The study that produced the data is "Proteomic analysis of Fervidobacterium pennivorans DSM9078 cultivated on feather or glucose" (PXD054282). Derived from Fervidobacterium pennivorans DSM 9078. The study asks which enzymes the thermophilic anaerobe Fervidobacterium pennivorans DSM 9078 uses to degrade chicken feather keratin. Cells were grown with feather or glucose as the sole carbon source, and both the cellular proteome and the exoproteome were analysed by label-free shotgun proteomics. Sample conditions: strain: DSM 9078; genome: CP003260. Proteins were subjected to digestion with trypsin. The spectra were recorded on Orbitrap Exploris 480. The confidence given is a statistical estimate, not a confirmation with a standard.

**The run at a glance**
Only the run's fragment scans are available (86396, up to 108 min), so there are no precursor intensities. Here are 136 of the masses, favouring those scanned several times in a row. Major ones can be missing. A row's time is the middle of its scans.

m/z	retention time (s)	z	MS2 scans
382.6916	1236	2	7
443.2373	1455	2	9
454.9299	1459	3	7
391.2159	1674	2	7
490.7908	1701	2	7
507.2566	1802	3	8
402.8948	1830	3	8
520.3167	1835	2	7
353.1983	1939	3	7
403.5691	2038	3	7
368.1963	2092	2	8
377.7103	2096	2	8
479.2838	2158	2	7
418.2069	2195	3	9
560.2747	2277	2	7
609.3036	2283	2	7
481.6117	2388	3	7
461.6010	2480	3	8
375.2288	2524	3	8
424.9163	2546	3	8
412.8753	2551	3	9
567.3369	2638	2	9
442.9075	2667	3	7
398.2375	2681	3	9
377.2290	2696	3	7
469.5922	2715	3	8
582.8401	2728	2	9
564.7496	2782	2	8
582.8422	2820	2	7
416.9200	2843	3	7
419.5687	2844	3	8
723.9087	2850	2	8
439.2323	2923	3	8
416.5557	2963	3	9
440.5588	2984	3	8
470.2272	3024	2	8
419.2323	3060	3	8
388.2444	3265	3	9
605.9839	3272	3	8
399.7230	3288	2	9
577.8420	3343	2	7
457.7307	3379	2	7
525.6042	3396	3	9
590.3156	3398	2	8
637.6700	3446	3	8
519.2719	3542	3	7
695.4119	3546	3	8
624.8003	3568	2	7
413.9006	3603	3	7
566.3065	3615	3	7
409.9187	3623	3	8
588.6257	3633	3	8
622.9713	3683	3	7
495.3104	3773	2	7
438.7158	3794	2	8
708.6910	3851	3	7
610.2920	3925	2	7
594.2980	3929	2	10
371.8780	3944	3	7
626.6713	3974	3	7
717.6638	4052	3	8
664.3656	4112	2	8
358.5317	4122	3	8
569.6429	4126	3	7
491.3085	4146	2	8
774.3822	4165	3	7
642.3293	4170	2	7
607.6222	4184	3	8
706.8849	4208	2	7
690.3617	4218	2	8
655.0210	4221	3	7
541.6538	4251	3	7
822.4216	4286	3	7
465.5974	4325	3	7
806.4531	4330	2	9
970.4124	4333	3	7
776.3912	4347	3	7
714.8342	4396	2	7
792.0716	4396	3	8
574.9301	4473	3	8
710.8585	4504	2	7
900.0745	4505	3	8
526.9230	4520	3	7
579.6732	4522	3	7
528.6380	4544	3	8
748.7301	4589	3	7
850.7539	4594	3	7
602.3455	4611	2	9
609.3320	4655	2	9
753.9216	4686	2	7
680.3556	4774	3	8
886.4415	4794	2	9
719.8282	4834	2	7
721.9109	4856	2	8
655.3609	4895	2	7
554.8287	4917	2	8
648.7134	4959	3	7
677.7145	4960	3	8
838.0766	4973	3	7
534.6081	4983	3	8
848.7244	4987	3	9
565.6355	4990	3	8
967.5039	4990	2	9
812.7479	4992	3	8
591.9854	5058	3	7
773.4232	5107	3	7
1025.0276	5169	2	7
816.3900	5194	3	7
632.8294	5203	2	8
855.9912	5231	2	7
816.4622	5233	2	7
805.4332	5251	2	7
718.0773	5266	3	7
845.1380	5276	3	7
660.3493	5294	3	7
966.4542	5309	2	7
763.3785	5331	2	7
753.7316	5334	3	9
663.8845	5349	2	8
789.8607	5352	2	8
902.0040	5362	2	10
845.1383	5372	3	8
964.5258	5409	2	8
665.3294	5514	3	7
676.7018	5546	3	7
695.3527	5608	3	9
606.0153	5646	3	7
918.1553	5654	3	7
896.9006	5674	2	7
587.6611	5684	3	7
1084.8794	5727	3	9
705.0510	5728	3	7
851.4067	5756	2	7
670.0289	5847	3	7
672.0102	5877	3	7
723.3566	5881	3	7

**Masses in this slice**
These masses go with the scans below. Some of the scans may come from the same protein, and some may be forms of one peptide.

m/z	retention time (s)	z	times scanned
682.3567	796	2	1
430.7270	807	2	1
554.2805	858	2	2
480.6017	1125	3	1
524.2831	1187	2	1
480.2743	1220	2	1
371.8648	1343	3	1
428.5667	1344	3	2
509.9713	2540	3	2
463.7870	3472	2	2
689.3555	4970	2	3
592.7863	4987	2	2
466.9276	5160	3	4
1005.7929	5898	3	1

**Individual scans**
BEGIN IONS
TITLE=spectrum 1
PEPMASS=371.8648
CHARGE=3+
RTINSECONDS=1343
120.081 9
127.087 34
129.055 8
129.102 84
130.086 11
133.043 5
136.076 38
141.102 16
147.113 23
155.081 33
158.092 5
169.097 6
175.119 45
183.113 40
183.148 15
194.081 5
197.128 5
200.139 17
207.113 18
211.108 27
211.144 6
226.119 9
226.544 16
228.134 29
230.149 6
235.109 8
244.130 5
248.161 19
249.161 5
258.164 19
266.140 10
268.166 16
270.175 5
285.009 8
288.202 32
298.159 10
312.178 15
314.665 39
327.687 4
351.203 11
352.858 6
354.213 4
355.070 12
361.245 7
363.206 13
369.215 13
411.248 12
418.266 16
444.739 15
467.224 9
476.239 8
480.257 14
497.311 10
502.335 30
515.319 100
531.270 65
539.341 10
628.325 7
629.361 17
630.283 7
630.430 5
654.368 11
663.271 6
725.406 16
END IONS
Call: GPAYADKVHR
Probability: 99%
From: Adenylosuccinate synthetase (purA, H9UDX1)
Peak annotations:
* 127.087 = a2+
* 136.076 = Y immonium
* 155.081 = b2+
* 158.092 = y1-NH3+
* 175.119 = y1+
* 226.119 = b3+
* 270.175 = y4++
* 312.178 = y2+
* 327.687 = y5++
* 352.858 = y9+++
* 363.206 = y6++
* 411.248 = y3+
* 444.739 = y7++
* 480.257 = y8++
* 539.341 = y4+
* 654.368 = y5+
* 725.406 = y6+

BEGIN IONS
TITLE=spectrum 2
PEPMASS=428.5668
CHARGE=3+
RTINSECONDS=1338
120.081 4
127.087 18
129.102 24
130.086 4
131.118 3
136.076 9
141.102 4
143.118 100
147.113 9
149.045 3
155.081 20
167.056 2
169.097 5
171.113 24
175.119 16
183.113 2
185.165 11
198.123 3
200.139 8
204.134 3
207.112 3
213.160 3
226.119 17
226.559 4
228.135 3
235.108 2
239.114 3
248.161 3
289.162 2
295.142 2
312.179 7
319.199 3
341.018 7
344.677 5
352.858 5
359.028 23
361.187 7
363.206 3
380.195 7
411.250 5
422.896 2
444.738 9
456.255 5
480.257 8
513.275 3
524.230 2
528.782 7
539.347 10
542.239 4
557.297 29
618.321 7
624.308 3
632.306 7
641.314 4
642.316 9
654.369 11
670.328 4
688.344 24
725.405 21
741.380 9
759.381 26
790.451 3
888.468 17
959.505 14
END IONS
Compared with scan 1, the neutral mass is about 170.11 Da heavier. Shared peaks include that scan's y3+, y4+, y5+, y6+, y6++, y7++, y8++ and y9+++.
Call: GIGPAYADKVHR
Probability: 99%
From: Adenylosuccinate synthetase (purA, H9UDX1)
Peak annotations:
* 127.087 = internal GP-CO
* 136.076 = Y immonium
* 141.102 = internal PA-CO
* 143.118 = a2+
* 155.081 = internal GP
* 169.097 = internal PA
* 171.113 = b2+
* 175.119 = y1+
* 200.139 = a3+
* 207.112 = internal AY-CO
* 226.119 = internal GPA
* 228.135 = b3+
* 235.108 = internal AY
* 312.179 = y2+
* 352.858 = y9+++
* 363.206 = y6++
* 411.250 = y3+
* 422.896 = precursor-NH3+++
* 444.738 = y7++
* 480.257 = y8++
* 528.782 = y9++
* 539.347 = y4+
* 557.297 = y10++
* 654.369 = y5+
* 725.405 = y6+
* 888.468 = y7+
* 959.505 = y8+

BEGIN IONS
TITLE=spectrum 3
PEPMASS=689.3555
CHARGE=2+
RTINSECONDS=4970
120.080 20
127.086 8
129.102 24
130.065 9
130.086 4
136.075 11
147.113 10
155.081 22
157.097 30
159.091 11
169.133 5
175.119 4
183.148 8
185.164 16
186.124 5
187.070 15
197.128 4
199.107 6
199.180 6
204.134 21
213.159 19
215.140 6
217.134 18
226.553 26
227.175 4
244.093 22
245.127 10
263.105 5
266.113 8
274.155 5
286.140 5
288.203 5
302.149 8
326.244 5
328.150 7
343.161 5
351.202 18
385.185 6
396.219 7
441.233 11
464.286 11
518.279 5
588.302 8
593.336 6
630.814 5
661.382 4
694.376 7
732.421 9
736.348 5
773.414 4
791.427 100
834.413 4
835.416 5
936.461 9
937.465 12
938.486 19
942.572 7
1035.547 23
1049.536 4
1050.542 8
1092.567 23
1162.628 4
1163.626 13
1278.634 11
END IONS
Call: VGEGPFPTELFGK
Probability: 99%
From: Adenylosuccinate synthetase (purA, H9UDX1)
Peak annotations:
* 120.080 = F immonium
* 127.086 = internal GP-CO
* 129.102 = a2+
* 130.086 = y1-NH3+
* 147.113 = y1+
* 155.081 = internal GP
* 157.097 = b2+
* 186.124 = y2-H2O+
* 187.070 = internal GE
* 199.107 = internal PT
* 204.134 = y2+
* 217.134 = internal PF-CO
* 244.093 = internal GEG
* 245.127 = internal PF
* 286.140 = b3+
* 302.149 = internal GPF
* 328.150 = internal PTE
* 343.161 = b4+
* 351.202 = y3+
* 396.219 = y7++
* 441.233 = internal PTEL
* 464.286 = y4+
* 518.279 = y9++
* 588.302 = internal PTELF
* 630.814 = y12-H2O++
* 694.376 = y6+
* 773.414 = y7-H2O+
* 791.427 = y7+
* 1035.547 = y9+
* 1092.567 = y10+
* 1278.634 = y12+

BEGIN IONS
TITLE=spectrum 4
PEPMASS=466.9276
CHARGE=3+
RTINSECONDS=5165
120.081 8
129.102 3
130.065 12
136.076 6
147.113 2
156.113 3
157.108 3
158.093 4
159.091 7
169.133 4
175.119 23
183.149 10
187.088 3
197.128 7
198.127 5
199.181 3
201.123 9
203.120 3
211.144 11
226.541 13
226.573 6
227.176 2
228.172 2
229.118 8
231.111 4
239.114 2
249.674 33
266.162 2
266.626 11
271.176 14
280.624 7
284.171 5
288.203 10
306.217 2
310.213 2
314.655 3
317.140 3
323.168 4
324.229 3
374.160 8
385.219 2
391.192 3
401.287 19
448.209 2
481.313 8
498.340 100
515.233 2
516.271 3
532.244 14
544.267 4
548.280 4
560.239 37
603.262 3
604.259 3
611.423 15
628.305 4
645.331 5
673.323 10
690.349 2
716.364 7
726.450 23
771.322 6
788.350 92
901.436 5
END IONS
Call: RC(cam)GWLDLPLLR
Probability: 99%
From: Adenylosuccinate synthetase (purA, H9UDX1)
Peak annotations:
* 157.108 = y1-H2O+
* 158.093 = y1-NH3+
* 159.091 = W immonium
* 175.119 = y1+
* 183.149 = internal LP-CO
* 199.181 = internal LL-CO
* 201.123 = internal LD-CO
* 211.144 = internal LP
* 227.176 = internal LL
* 229.118 = internal LD
* 249.674 = y4++
* 271.176 = y2-NH3+
* 280.624 = b4++
* 288.203 = y2+
* 306.217 = y5++
* 317.140 = b2+
* 324.229 = internal LPL
* 374.160 = b3+
* 401.287 = y3+
* 481.313 = y4-NH3+
* 498.340 = y4+
* 532.244 = a4+
* 560.239 = b4+
* 611.423 = y5+
* 645.331 = a5+
* 673.323 = b5+
* 726.450 = y6+
* 771.322 = b6-NH3+
* 788.350 = b6+
* 901.436 = b7+

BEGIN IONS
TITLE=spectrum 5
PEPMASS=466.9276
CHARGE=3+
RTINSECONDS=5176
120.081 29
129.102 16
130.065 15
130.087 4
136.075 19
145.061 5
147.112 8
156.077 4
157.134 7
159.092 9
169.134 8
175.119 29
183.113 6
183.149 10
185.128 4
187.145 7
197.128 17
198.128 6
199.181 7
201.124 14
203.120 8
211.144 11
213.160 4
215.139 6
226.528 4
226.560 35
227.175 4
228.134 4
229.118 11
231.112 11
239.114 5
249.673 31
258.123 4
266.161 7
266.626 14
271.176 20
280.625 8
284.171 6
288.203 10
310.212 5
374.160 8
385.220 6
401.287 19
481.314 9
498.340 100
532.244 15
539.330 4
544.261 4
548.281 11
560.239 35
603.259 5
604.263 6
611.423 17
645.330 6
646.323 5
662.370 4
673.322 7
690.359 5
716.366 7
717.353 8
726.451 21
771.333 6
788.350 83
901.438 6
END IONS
The same precursor as scan 4 and at about the same time. Recurring here: that scan's b7+, y1+, y2+, y3+, y4+, y4++, y5+ and y6+.
Call: RC(cam)GWLDLPLLR
Probability: 99%
From: Adenylosuccinate synthetase (purA, H9UDX1)
Peak annotations:
* 159.092 = W immonium
* 175.119 = y1+
* 183.149 = internal LP-CO
* 199.181 = internal LL-CO
* 201.124 = internal LD-CO
* 211.144 = internal LP
* 227.175 = internal LL
* 229.118 = internal LD
* 249.673 = y4++
* 271.176 = y2-NH3+
* 280.625 = b4++
* 288.203 = y2+
* 374.160 = b3+
* 401.287 = y3+
* 481.314 = y4-NH3+
* 498.340 = y4+
* 532.244 = a4+
* 560.239 = b4+
* 611.423 = y5+
* 645.330 = a5+
* 673.322 = b5+
* 726.451 = y6+
* 788.350 = b6+
* 901.438 = b7+

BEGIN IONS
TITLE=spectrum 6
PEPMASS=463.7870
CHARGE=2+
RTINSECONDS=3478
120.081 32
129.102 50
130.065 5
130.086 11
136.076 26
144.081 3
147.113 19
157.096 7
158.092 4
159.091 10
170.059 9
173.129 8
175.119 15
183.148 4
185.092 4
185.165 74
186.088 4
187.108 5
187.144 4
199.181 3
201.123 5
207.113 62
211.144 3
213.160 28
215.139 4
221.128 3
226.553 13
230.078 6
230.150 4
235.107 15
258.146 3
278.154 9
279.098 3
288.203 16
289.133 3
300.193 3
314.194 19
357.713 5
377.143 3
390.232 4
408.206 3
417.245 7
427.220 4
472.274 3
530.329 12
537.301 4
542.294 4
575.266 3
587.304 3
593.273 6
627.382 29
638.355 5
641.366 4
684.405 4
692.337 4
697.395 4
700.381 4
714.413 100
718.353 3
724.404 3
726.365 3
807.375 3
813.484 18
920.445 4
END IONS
Call: IVSPLEIR
Probability: 99%
From: Adenylosuccinate synthetase (purA, H9UDX1)
Peak annotations:
* 157.096 = internal SP-CO
* 158.092 = y1-NH3+
* 175.119 = y1+
* 183.148 = internal PL-CO
* 185.092 = internal SP
* 185.165 = a2+
* 187.108 = internal VS
* 211.144 = internal PL
* 213.160 = b2+
* 288.203 = y2+
* 300.193 = b3+
* 314.194 = y5++
* 357.713 = y6++
* 417.245 = y3+
* 427.220 = internal SPLE
* 530.329 = y4+
* 627.382 = y5+
* 714.413 = y6+
* 813.484 = y7+

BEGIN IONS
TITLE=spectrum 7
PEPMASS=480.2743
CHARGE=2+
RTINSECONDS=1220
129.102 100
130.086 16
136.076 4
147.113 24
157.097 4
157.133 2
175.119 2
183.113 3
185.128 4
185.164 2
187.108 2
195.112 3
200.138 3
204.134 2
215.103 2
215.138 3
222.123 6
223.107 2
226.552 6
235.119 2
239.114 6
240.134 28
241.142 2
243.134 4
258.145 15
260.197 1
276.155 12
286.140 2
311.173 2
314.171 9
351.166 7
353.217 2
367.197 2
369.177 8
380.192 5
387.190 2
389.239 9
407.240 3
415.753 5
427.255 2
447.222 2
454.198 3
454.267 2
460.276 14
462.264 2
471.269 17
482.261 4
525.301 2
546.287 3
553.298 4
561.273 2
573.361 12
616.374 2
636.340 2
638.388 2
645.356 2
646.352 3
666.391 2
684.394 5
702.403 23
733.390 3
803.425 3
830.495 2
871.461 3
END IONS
Call: EKELALEK
Probability: 99%
From: Adenylosuccinate synthetase (purA, H9UDX1)
Peak annotations:
* 129.102 = y1-H2O+
* 130.086 = y1-NH3+
* 147.113 = y1+
* 157.133 = internal LA-CO
* 185.128 = internal LA
* 215.138 = internal EL-CO
* 240.134 = b2-H2O+
* 243.134 = internal EL
* 258.145 = b2+
* 276.155 = y2+
* 314.171 = internal ELA
* 369.177 = b3-H2O+
* 387.190 = b3+
* 389.239 = y3+
* 407.240 = y7-NH3++
* 415.753 = y7++
* 427.255 = internal ELAL
* 460.276 = y4+
* 471.269 = precursor-H2O++
* 482.261 = b4-H2O+
* 553.298 = b5-H2O+
* 573.361 = y5+
* 684.394 = b6+
* 702.403 = y6+
* 830.495 = y7+

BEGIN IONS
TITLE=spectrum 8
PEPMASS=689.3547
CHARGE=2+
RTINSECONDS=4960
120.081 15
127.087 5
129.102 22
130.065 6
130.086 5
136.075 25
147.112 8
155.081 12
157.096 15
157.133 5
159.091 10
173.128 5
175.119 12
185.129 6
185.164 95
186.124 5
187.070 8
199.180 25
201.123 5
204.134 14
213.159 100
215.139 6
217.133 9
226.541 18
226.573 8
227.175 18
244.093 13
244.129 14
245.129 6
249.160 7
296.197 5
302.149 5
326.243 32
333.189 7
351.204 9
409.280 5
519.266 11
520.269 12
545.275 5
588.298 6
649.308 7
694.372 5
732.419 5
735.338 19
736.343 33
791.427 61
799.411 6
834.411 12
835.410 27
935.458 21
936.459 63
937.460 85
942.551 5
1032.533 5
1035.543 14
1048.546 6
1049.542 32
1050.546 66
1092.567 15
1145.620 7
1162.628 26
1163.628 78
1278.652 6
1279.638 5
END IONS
The same precursor as scan 3 and at about the same time. Shared peaks include scan 3's y1+, y2+, y3+, y6+, y7+, y9+, y10+ and y12+.
Call: VGEGPFPTELFGK
Probability: 99%
From: Adenylosuccinate synthetase (purA, H9UDX1)
Peak annotations:
* 120.081 = F immonium
* 129.102 = a2+
* 130.086 = y1-NH3+
* 147.112 = y1+
* 157.096 = b2+
* 186.124 = y2-H2O+
* 204.134 = y2+
* 333.189 = y3-H2O+
* 351.204 = y3+
* 694.372 = y6+
* 791.427 = y7+
* 1035.543 = y9+
* 1092.567 = y10+
* 1278.652 = y12+

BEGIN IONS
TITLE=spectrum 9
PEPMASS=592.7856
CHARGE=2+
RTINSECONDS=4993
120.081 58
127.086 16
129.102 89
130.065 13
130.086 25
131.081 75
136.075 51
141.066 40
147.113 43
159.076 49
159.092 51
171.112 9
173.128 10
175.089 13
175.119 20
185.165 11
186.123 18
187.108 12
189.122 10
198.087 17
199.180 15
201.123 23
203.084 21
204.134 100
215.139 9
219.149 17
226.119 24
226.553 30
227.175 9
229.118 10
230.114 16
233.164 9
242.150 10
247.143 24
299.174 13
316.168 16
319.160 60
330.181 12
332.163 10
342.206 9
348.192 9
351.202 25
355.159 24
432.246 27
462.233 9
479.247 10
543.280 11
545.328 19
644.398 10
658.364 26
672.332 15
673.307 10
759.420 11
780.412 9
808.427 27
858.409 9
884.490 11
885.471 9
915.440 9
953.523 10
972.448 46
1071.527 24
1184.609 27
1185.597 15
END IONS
Call: no reliable match
Seems to contain ions of: GTGGWTDRIADVLIDGK/3 at m/z 591.97, with y1+ 147.113, b2+ 159.076, y2+ 204.134, y3+ 319.160, y4+ 432.246, y5+ 545.328, y6+ 644.398, y7+ 759.420

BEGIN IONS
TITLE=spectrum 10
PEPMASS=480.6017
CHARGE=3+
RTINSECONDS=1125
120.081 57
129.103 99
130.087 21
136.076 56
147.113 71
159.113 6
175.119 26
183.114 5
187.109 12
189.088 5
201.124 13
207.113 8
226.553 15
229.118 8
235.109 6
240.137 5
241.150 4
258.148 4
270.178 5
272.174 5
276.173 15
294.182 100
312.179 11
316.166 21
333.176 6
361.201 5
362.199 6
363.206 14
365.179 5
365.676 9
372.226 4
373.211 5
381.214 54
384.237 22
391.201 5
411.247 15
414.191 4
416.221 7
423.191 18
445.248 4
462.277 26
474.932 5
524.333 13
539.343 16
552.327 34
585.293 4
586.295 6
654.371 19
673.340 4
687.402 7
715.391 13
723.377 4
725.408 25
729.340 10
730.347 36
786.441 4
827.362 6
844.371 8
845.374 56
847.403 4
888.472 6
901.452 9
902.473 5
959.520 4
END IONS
Relative to scan 2, this peptide measures about 156.10 Da heavier. The peaks in common include scan 2's y1+, y2+, y3+, y4+, y5+, y6+, y6++ and y7+. Shifted by that mass: scan 2's b3+ to 384.237 (b4+ here).
Call: RGIGPAYADKVHR
Probability: 99%
From: Adenylosuccinate synthetase (purA, H9UDX1)
Peak annotations:
* 136.076 = Y immonium
* 175.119 = y1+
* 241.150 = b5++
* 270.178 = y4++
* 312.179 = y2+
* 363.206 = y6++
* 384.237 = b4+
* 411.247 = y3+
* 474.932 = precursor-NH3+++
* 524.333 = a6+
* 539.343 = y4+
* 552.327 = b6+
* 654.371 = y5+
* 715.391 = b7+
* 725.408 = y6+
* 888.472 = y7+
* 901.452 = b9+

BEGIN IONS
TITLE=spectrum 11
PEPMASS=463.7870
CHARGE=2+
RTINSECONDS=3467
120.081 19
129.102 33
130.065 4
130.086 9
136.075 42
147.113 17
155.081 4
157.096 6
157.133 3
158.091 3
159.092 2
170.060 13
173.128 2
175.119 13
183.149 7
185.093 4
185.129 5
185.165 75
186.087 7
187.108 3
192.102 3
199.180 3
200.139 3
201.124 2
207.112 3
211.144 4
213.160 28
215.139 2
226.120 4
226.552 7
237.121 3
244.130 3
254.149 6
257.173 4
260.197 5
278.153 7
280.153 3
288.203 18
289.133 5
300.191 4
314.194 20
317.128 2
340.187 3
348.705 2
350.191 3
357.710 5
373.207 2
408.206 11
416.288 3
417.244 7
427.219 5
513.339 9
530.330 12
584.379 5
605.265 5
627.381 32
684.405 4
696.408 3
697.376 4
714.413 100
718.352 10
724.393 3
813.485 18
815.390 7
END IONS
Same precursor as scan 6 and at about the same time. Recurring here: that scan's y2+, y3+, y4+, y5+, y5++, y6+, y6++ and y7+.
Call: IVSPLEIR
Probability: 99%
From: Adenylosuccinate synthetase (purA, H9UDX1)
Peak annotations:
* 157.096 = internal SP-CO
* 158.091 = y1-NH3+
* 175.119 = y1+
* 183.149 = internal PL-CO
* 185.093 = internal SP
* 185.165 = a2+
* 187.108 = internal VS
* 211.144 = internal PL
* 213.160 = b2+
* 288.203 = y2+
* 300.191 = b3+
* 314.194 = y5++
* 340.187 = internal PLE
* 348.705 = y6-H2O++
* 357.710 = y6++
* 417.244 = y3+
* 427.219 = internal SPLE
* 530.330 = y4+
* 627.381 = y5+
* 696.408 = y6-H2O+
* 714.413 = y6+
* 813.485 = y7+

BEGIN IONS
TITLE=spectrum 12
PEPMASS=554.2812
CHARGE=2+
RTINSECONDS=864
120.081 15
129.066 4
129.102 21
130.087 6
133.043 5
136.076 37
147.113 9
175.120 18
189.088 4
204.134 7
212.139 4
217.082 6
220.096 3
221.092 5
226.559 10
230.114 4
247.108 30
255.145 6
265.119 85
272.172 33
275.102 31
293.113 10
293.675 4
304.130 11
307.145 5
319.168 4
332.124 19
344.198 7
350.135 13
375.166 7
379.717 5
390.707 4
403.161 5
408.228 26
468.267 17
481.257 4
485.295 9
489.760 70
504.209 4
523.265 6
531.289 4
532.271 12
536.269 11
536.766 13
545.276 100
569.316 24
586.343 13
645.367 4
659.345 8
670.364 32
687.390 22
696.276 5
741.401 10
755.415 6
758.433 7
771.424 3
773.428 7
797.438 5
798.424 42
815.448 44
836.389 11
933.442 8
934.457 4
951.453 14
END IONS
Call: EYGATTGRPR
Probability: 99%
From: Adenylosuccinate synthetase (purA, H9UDX1)
Peak annotations:
* 129.066 = internal GA
* 136.076 = Y immonium
* 175.120 = y1+
* 221.092 = internal YG
* 230.114 = internal GAT
* 255.145 = y2-NH3+
* 265.119 = a2+
* 272.172 = y2+
* 275.102 = b2-H2O+
* 293.113 = b2+
* 293.675 = y5++
* 332.124 = b3-H2O+
* 344.198 = y6++
* 350.135 = b3+
* 379.717 = y7++
* 403.161 = b4-H2O+
* 408.228 = y8++
* 468.267 = y4-NH3+
* 485.295 = y4+
* 489.760 = y9++
* 504.209 = b5-H2O+
* 545.276 = precursor-H2O++
* 569.316 = y5-NH3+
* 586.343 = y5+
* 670.364 = y6-NH3+
* 687.390 = y6+
* 741.401 = y7-NH3+
* 758.433 = y7+
* 797.438 = y8-H2O+
* 798.424 = y8-NH3+
* 815.448 = y8+
* 836.389 = b8+
* 933.442 = b9+

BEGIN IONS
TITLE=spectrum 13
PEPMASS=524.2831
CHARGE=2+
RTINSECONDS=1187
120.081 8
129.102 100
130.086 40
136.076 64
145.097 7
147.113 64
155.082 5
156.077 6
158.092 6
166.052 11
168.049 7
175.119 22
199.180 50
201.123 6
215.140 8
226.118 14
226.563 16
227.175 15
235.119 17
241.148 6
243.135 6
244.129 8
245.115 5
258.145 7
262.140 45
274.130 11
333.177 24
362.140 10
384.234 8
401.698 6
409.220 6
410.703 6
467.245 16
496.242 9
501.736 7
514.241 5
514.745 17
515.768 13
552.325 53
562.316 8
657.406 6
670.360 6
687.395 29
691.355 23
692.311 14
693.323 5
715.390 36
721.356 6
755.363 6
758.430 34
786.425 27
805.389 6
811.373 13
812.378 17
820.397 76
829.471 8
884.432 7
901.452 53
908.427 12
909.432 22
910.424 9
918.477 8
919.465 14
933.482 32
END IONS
Relative to scan 10, this peptide measures about 392.23 Da lighter. Recurring here: that scan's b4+, b5++, b6+, b7+ and b9+. Moved by the same mass: that scan's y4+ to 147.113 (y1+ here), y5+ to 262.140 (y2+ here), y6+ to 333.177 (y3+ here), y7+ to 496.242 (y4+ here).
Call: RGIGPAYADK
Probability: 99%
From: Adenylosuccinate synthetase (purA, H9UDX1)
Peak annotations:
* 129.102 = y1-H2O+
* 130.086 = y1-NH3+
* 136.076 = Y immonium
* 147.113 = y1+
* 226.118 = internal GPA
* 241.148 = b5++
* 244.129 = y2-H2O+
* 245.115 = y2-NH3+
* 262.140 = y2+
* 333.177 = y3+
* 384.234 = b4+
* 496.242 = y4+
* 515.768 = precursor-NH3++
* 552.325 = b6+
* 687.395 = a7+
* 715.390 = b7+
* 721.356 = y7+
* 758.430 = a8+
* 786.425 = b8+
* 884.432 = b9-NH3+
* 901.452 = b9+

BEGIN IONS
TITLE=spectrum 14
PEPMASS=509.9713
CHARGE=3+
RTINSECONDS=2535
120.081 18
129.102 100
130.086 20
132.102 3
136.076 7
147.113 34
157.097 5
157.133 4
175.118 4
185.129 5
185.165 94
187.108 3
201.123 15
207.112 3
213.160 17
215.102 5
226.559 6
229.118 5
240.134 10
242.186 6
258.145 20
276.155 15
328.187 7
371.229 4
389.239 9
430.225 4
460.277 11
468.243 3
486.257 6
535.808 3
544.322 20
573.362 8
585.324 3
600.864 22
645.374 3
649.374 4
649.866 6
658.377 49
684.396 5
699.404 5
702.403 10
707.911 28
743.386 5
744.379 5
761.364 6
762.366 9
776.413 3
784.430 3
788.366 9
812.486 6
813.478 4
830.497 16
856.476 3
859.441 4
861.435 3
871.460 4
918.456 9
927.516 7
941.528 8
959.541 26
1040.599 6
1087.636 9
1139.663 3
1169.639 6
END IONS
Against scan 7, the neutral mass is about 568.36 Da heavier. Recurring here: that scan's y1+, y2+, y3+, y4+, y5+, y6+ and y7+.
Call: LVDLKEKELALEK
Probability: 99%
From: Adenylosuccinate synthetase (purA, H9UDX1)
Peak annotations:
* 129.102 = y1-H2O+
* 130.086 = y1-NH3+
* 147.113 = y1+
* 157.133 = internal LA-CO
* 185.129 = internal LA
* 185.165 = a2+
* 187.108 = internal VD-CO
* 201.123 = internal DL-CO
* 213.160 = b2+
* 215.102 = internal VD
* 229.118 = internal DL
* 242.186 = internal LK
* 258.145 = y2-H2O+
* 276.155 = y2+
* 328.187 = b3+
* 371.229 = y3-H2O+
* 389.239 = y3+
* 460.277 = y4+
* 486.257 = internal DLKE
* 535.808 = y9-NH3++
* 544.322 = y9++
* 573.362 = y5+
* 600.864 = y10++
* 649.374 = y11-H2O++
* 649.866 = y11-NH3++
* 658.377 = y11++
* 684.396 = y6-H2O+
* 699.404 = y12-NH3++
* 702.403 = y6+
* 707.911 = y12++
* 812.486 = y7-H2O+
* 813.478 = y7-NH3+
* 830.497 = y7+
* 941.528 = y8-H2O+
* 959.541 = y8+
* 1087.636 = y9+
* 1139.663 = b10+

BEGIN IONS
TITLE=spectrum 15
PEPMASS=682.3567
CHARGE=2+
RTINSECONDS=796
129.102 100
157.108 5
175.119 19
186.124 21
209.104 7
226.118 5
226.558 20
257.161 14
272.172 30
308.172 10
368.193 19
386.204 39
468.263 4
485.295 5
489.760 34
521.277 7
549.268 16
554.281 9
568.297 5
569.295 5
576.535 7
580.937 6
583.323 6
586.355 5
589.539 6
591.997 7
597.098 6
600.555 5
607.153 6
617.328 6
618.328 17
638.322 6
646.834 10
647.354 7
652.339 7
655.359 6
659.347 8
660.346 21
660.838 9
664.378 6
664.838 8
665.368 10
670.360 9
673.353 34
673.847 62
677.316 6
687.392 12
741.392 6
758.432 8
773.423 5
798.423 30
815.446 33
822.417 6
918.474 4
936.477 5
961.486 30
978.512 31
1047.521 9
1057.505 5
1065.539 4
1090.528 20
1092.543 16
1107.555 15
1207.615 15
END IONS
Compared with scan 12, the neutral mass is about 256.15 Da heavier. Shared peaks include that scan's y1+, y2+, y4+, y6+, y7+, y8+ and y9++. Shifted by that mass: scan 12's b2+ to 549.268 (b5+ here), b8+ to 1092.543 (b11+ here).
Call: AGKEYGATTGRPR
Probability: 99%
From: Adenylosuccinate synthetase (purA, H9UDX1)
Peak annotations:
* 157.108 = y1-H2O+
* 175.119 = y1+
* 186.124 = internal GK
* 257.161 = b3+
* 272.172 = y2+
* 368.193 = b4-H2O+
* 386.204 = b4+
* 468.263 = y4-NH3+
* 485.295 = y4+
* 489.760 = y9++
* 549.268 = b5+
* 554.281 = y10++
* 618.328 = y11++
* 638.322 = y12-NH3++
* 646.834 = y12++
* 670.360 = y6-NH3+
* 673.353 = precursor-H2O++
* 673.847 = precursor-NH3++
* 687.392 = y6+
* 758.432 = y7+
* 798.423 = y8-NH3+
* 815.446 = y8+
* 961.486 = y9-NH3+
* 978.512 = y9+
* 1090.528 = y10-NH3+
* 1092.543 = b11+
* 1107.555 = y10+

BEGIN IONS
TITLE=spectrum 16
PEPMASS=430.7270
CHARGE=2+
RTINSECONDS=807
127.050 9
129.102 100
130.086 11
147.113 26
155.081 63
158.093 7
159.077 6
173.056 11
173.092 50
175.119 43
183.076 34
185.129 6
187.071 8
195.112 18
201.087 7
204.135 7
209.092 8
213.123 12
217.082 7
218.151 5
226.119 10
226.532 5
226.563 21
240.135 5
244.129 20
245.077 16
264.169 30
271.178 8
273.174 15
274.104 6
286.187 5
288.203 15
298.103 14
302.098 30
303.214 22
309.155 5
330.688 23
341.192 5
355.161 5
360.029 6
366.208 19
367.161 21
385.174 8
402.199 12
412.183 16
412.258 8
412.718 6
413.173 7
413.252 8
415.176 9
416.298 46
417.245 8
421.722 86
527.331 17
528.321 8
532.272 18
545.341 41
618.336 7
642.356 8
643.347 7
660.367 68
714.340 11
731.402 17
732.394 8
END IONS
Call: EADELRK
Probability: 99%
From: Adenylosuccinate synthetase (purA, H9UDX1)
Peak annotations:
* 129.102 = y1-H2O+
* 130.086 = y1-NH3+
* 147.113 = y1+
* 159.077 = internal AD-CO
* 173.092 = a2+
* 183.076 = b2-H2O+
* 187.071 = internal AD
* 201.087 = b2+
* 217.082 = internal DE-CO
* 245.077 = internal DE
* 264.169 = y4-H2O++
* 273.174 = y4++
* 286.187 = y2-NH3+
* 298.103 = b3-H2O+
* 303.214 = y2+
* 330.688 = y5++
* 366.208 = y6++
* 416.298 = y3+
* 421.722 = precursor-H2O++
* 527.331 = y4-H2O+
* 545.341 = y4+
* 642.356 = y5-H2O+
* 643.347 = y5-NH3+
* 660.367 = y5+
* 714.340 = b6+
* 731.402 = y6+

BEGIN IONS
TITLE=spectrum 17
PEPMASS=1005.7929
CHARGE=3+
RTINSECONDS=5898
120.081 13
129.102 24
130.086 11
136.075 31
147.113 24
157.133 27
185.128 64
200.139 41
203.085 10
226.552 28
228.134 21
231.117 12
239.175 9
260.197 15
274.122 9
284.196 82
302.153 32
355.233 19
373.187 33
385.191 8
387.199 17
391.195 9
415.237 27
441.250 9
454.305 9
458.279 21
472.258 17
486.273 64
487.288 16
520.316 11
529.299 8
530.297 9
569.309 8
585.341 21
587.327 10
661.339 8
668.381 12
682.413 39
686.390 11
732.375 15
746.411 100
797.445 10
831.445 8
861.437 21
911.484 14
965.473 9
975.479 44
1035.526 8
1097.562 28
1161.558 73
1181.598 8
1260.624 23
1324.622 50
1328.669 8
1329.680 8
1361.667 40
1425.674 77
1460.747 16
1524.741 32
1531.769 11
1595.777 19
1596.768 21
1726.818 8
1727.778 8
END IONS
Call: NLYSIEWDDYDC(cam)IFEEYEKLKDK
Probability: 60%
From: Adenylosuccinate synthetase (purA, H9UDX1), if the peptide is right
Peak annotations:
* 120.081 = F immonium
* 129.102 = y1-H2O+
* 130.086 = y1-NH3+
* 136.075 = Y immonium
* 147.113 = y1+
* 200.139 = a2+
* 228.134 = b2+
* 373.187 = b3-H2O+
* 391.195 = b3+
* 1035.526 = y8-NH3+
* 1181.598 = y9+
* 1328.669 = y10+
* 1329.680 = y10+ isotope
Probably mixed in: AIVMAVTYWNDPEM(ox)LLK/2 at m/z 1005.51, with b2+ 185.128, y2+ 260.197, b3+ 284.196, b4+ 415.237, b5+ 486.273, y4+ 520.316, b6+ 585.341, b7+ 686.390, y6+ 746.411, y7+ 861.437, y8+ 975.479, y9+ 1161.558, y10+ 1324.622, y11+ 1425.674, y12+ 1524.741, y13+ 1595.777, y14+ 1726.818

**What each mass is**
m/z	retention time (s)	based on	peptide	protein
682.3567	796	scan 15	AGKEYGATTGRPR	purA
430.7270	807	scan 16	EADELRK	purA
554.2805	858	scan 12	EYGATTGRPR	purA
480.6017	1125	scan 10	RGIGPAYADKVHR	purA
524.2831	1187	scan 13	RGIGPAYADK	purA
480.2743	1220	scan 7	EKELALEK	purA
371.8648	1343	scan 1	GPAYADKVHR	purA
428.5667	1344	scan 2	GIGPAYADKVHR	purA
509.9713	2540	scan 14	LVDLKEKELALEK	purA
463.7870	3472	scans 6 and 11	IVSPLEIR	purA
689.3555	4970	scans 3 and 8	VGEGPFPTELFGK	purA
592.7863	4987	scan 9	unknown	-
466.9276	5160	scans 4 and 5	RC(cam)GWLDLPLLR	purA
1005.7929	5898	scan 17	NLYSIEWDDYDC(cam)IFEEYEKLKDK (uncertain)	purA, if the peptide is right

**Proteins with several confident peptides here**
- Scans 1, 2, 3, 4, 5, 6, 7, 8, 10, 11, 12, 13, 14, 15 and 16: 12 peptides of Adenylosuccinate synthetase (purA, H9UDX1). These scans cover residues 130-142, 147-159, 192-199 and 261-304 of its 405 residues. Scan 17 may belong here too.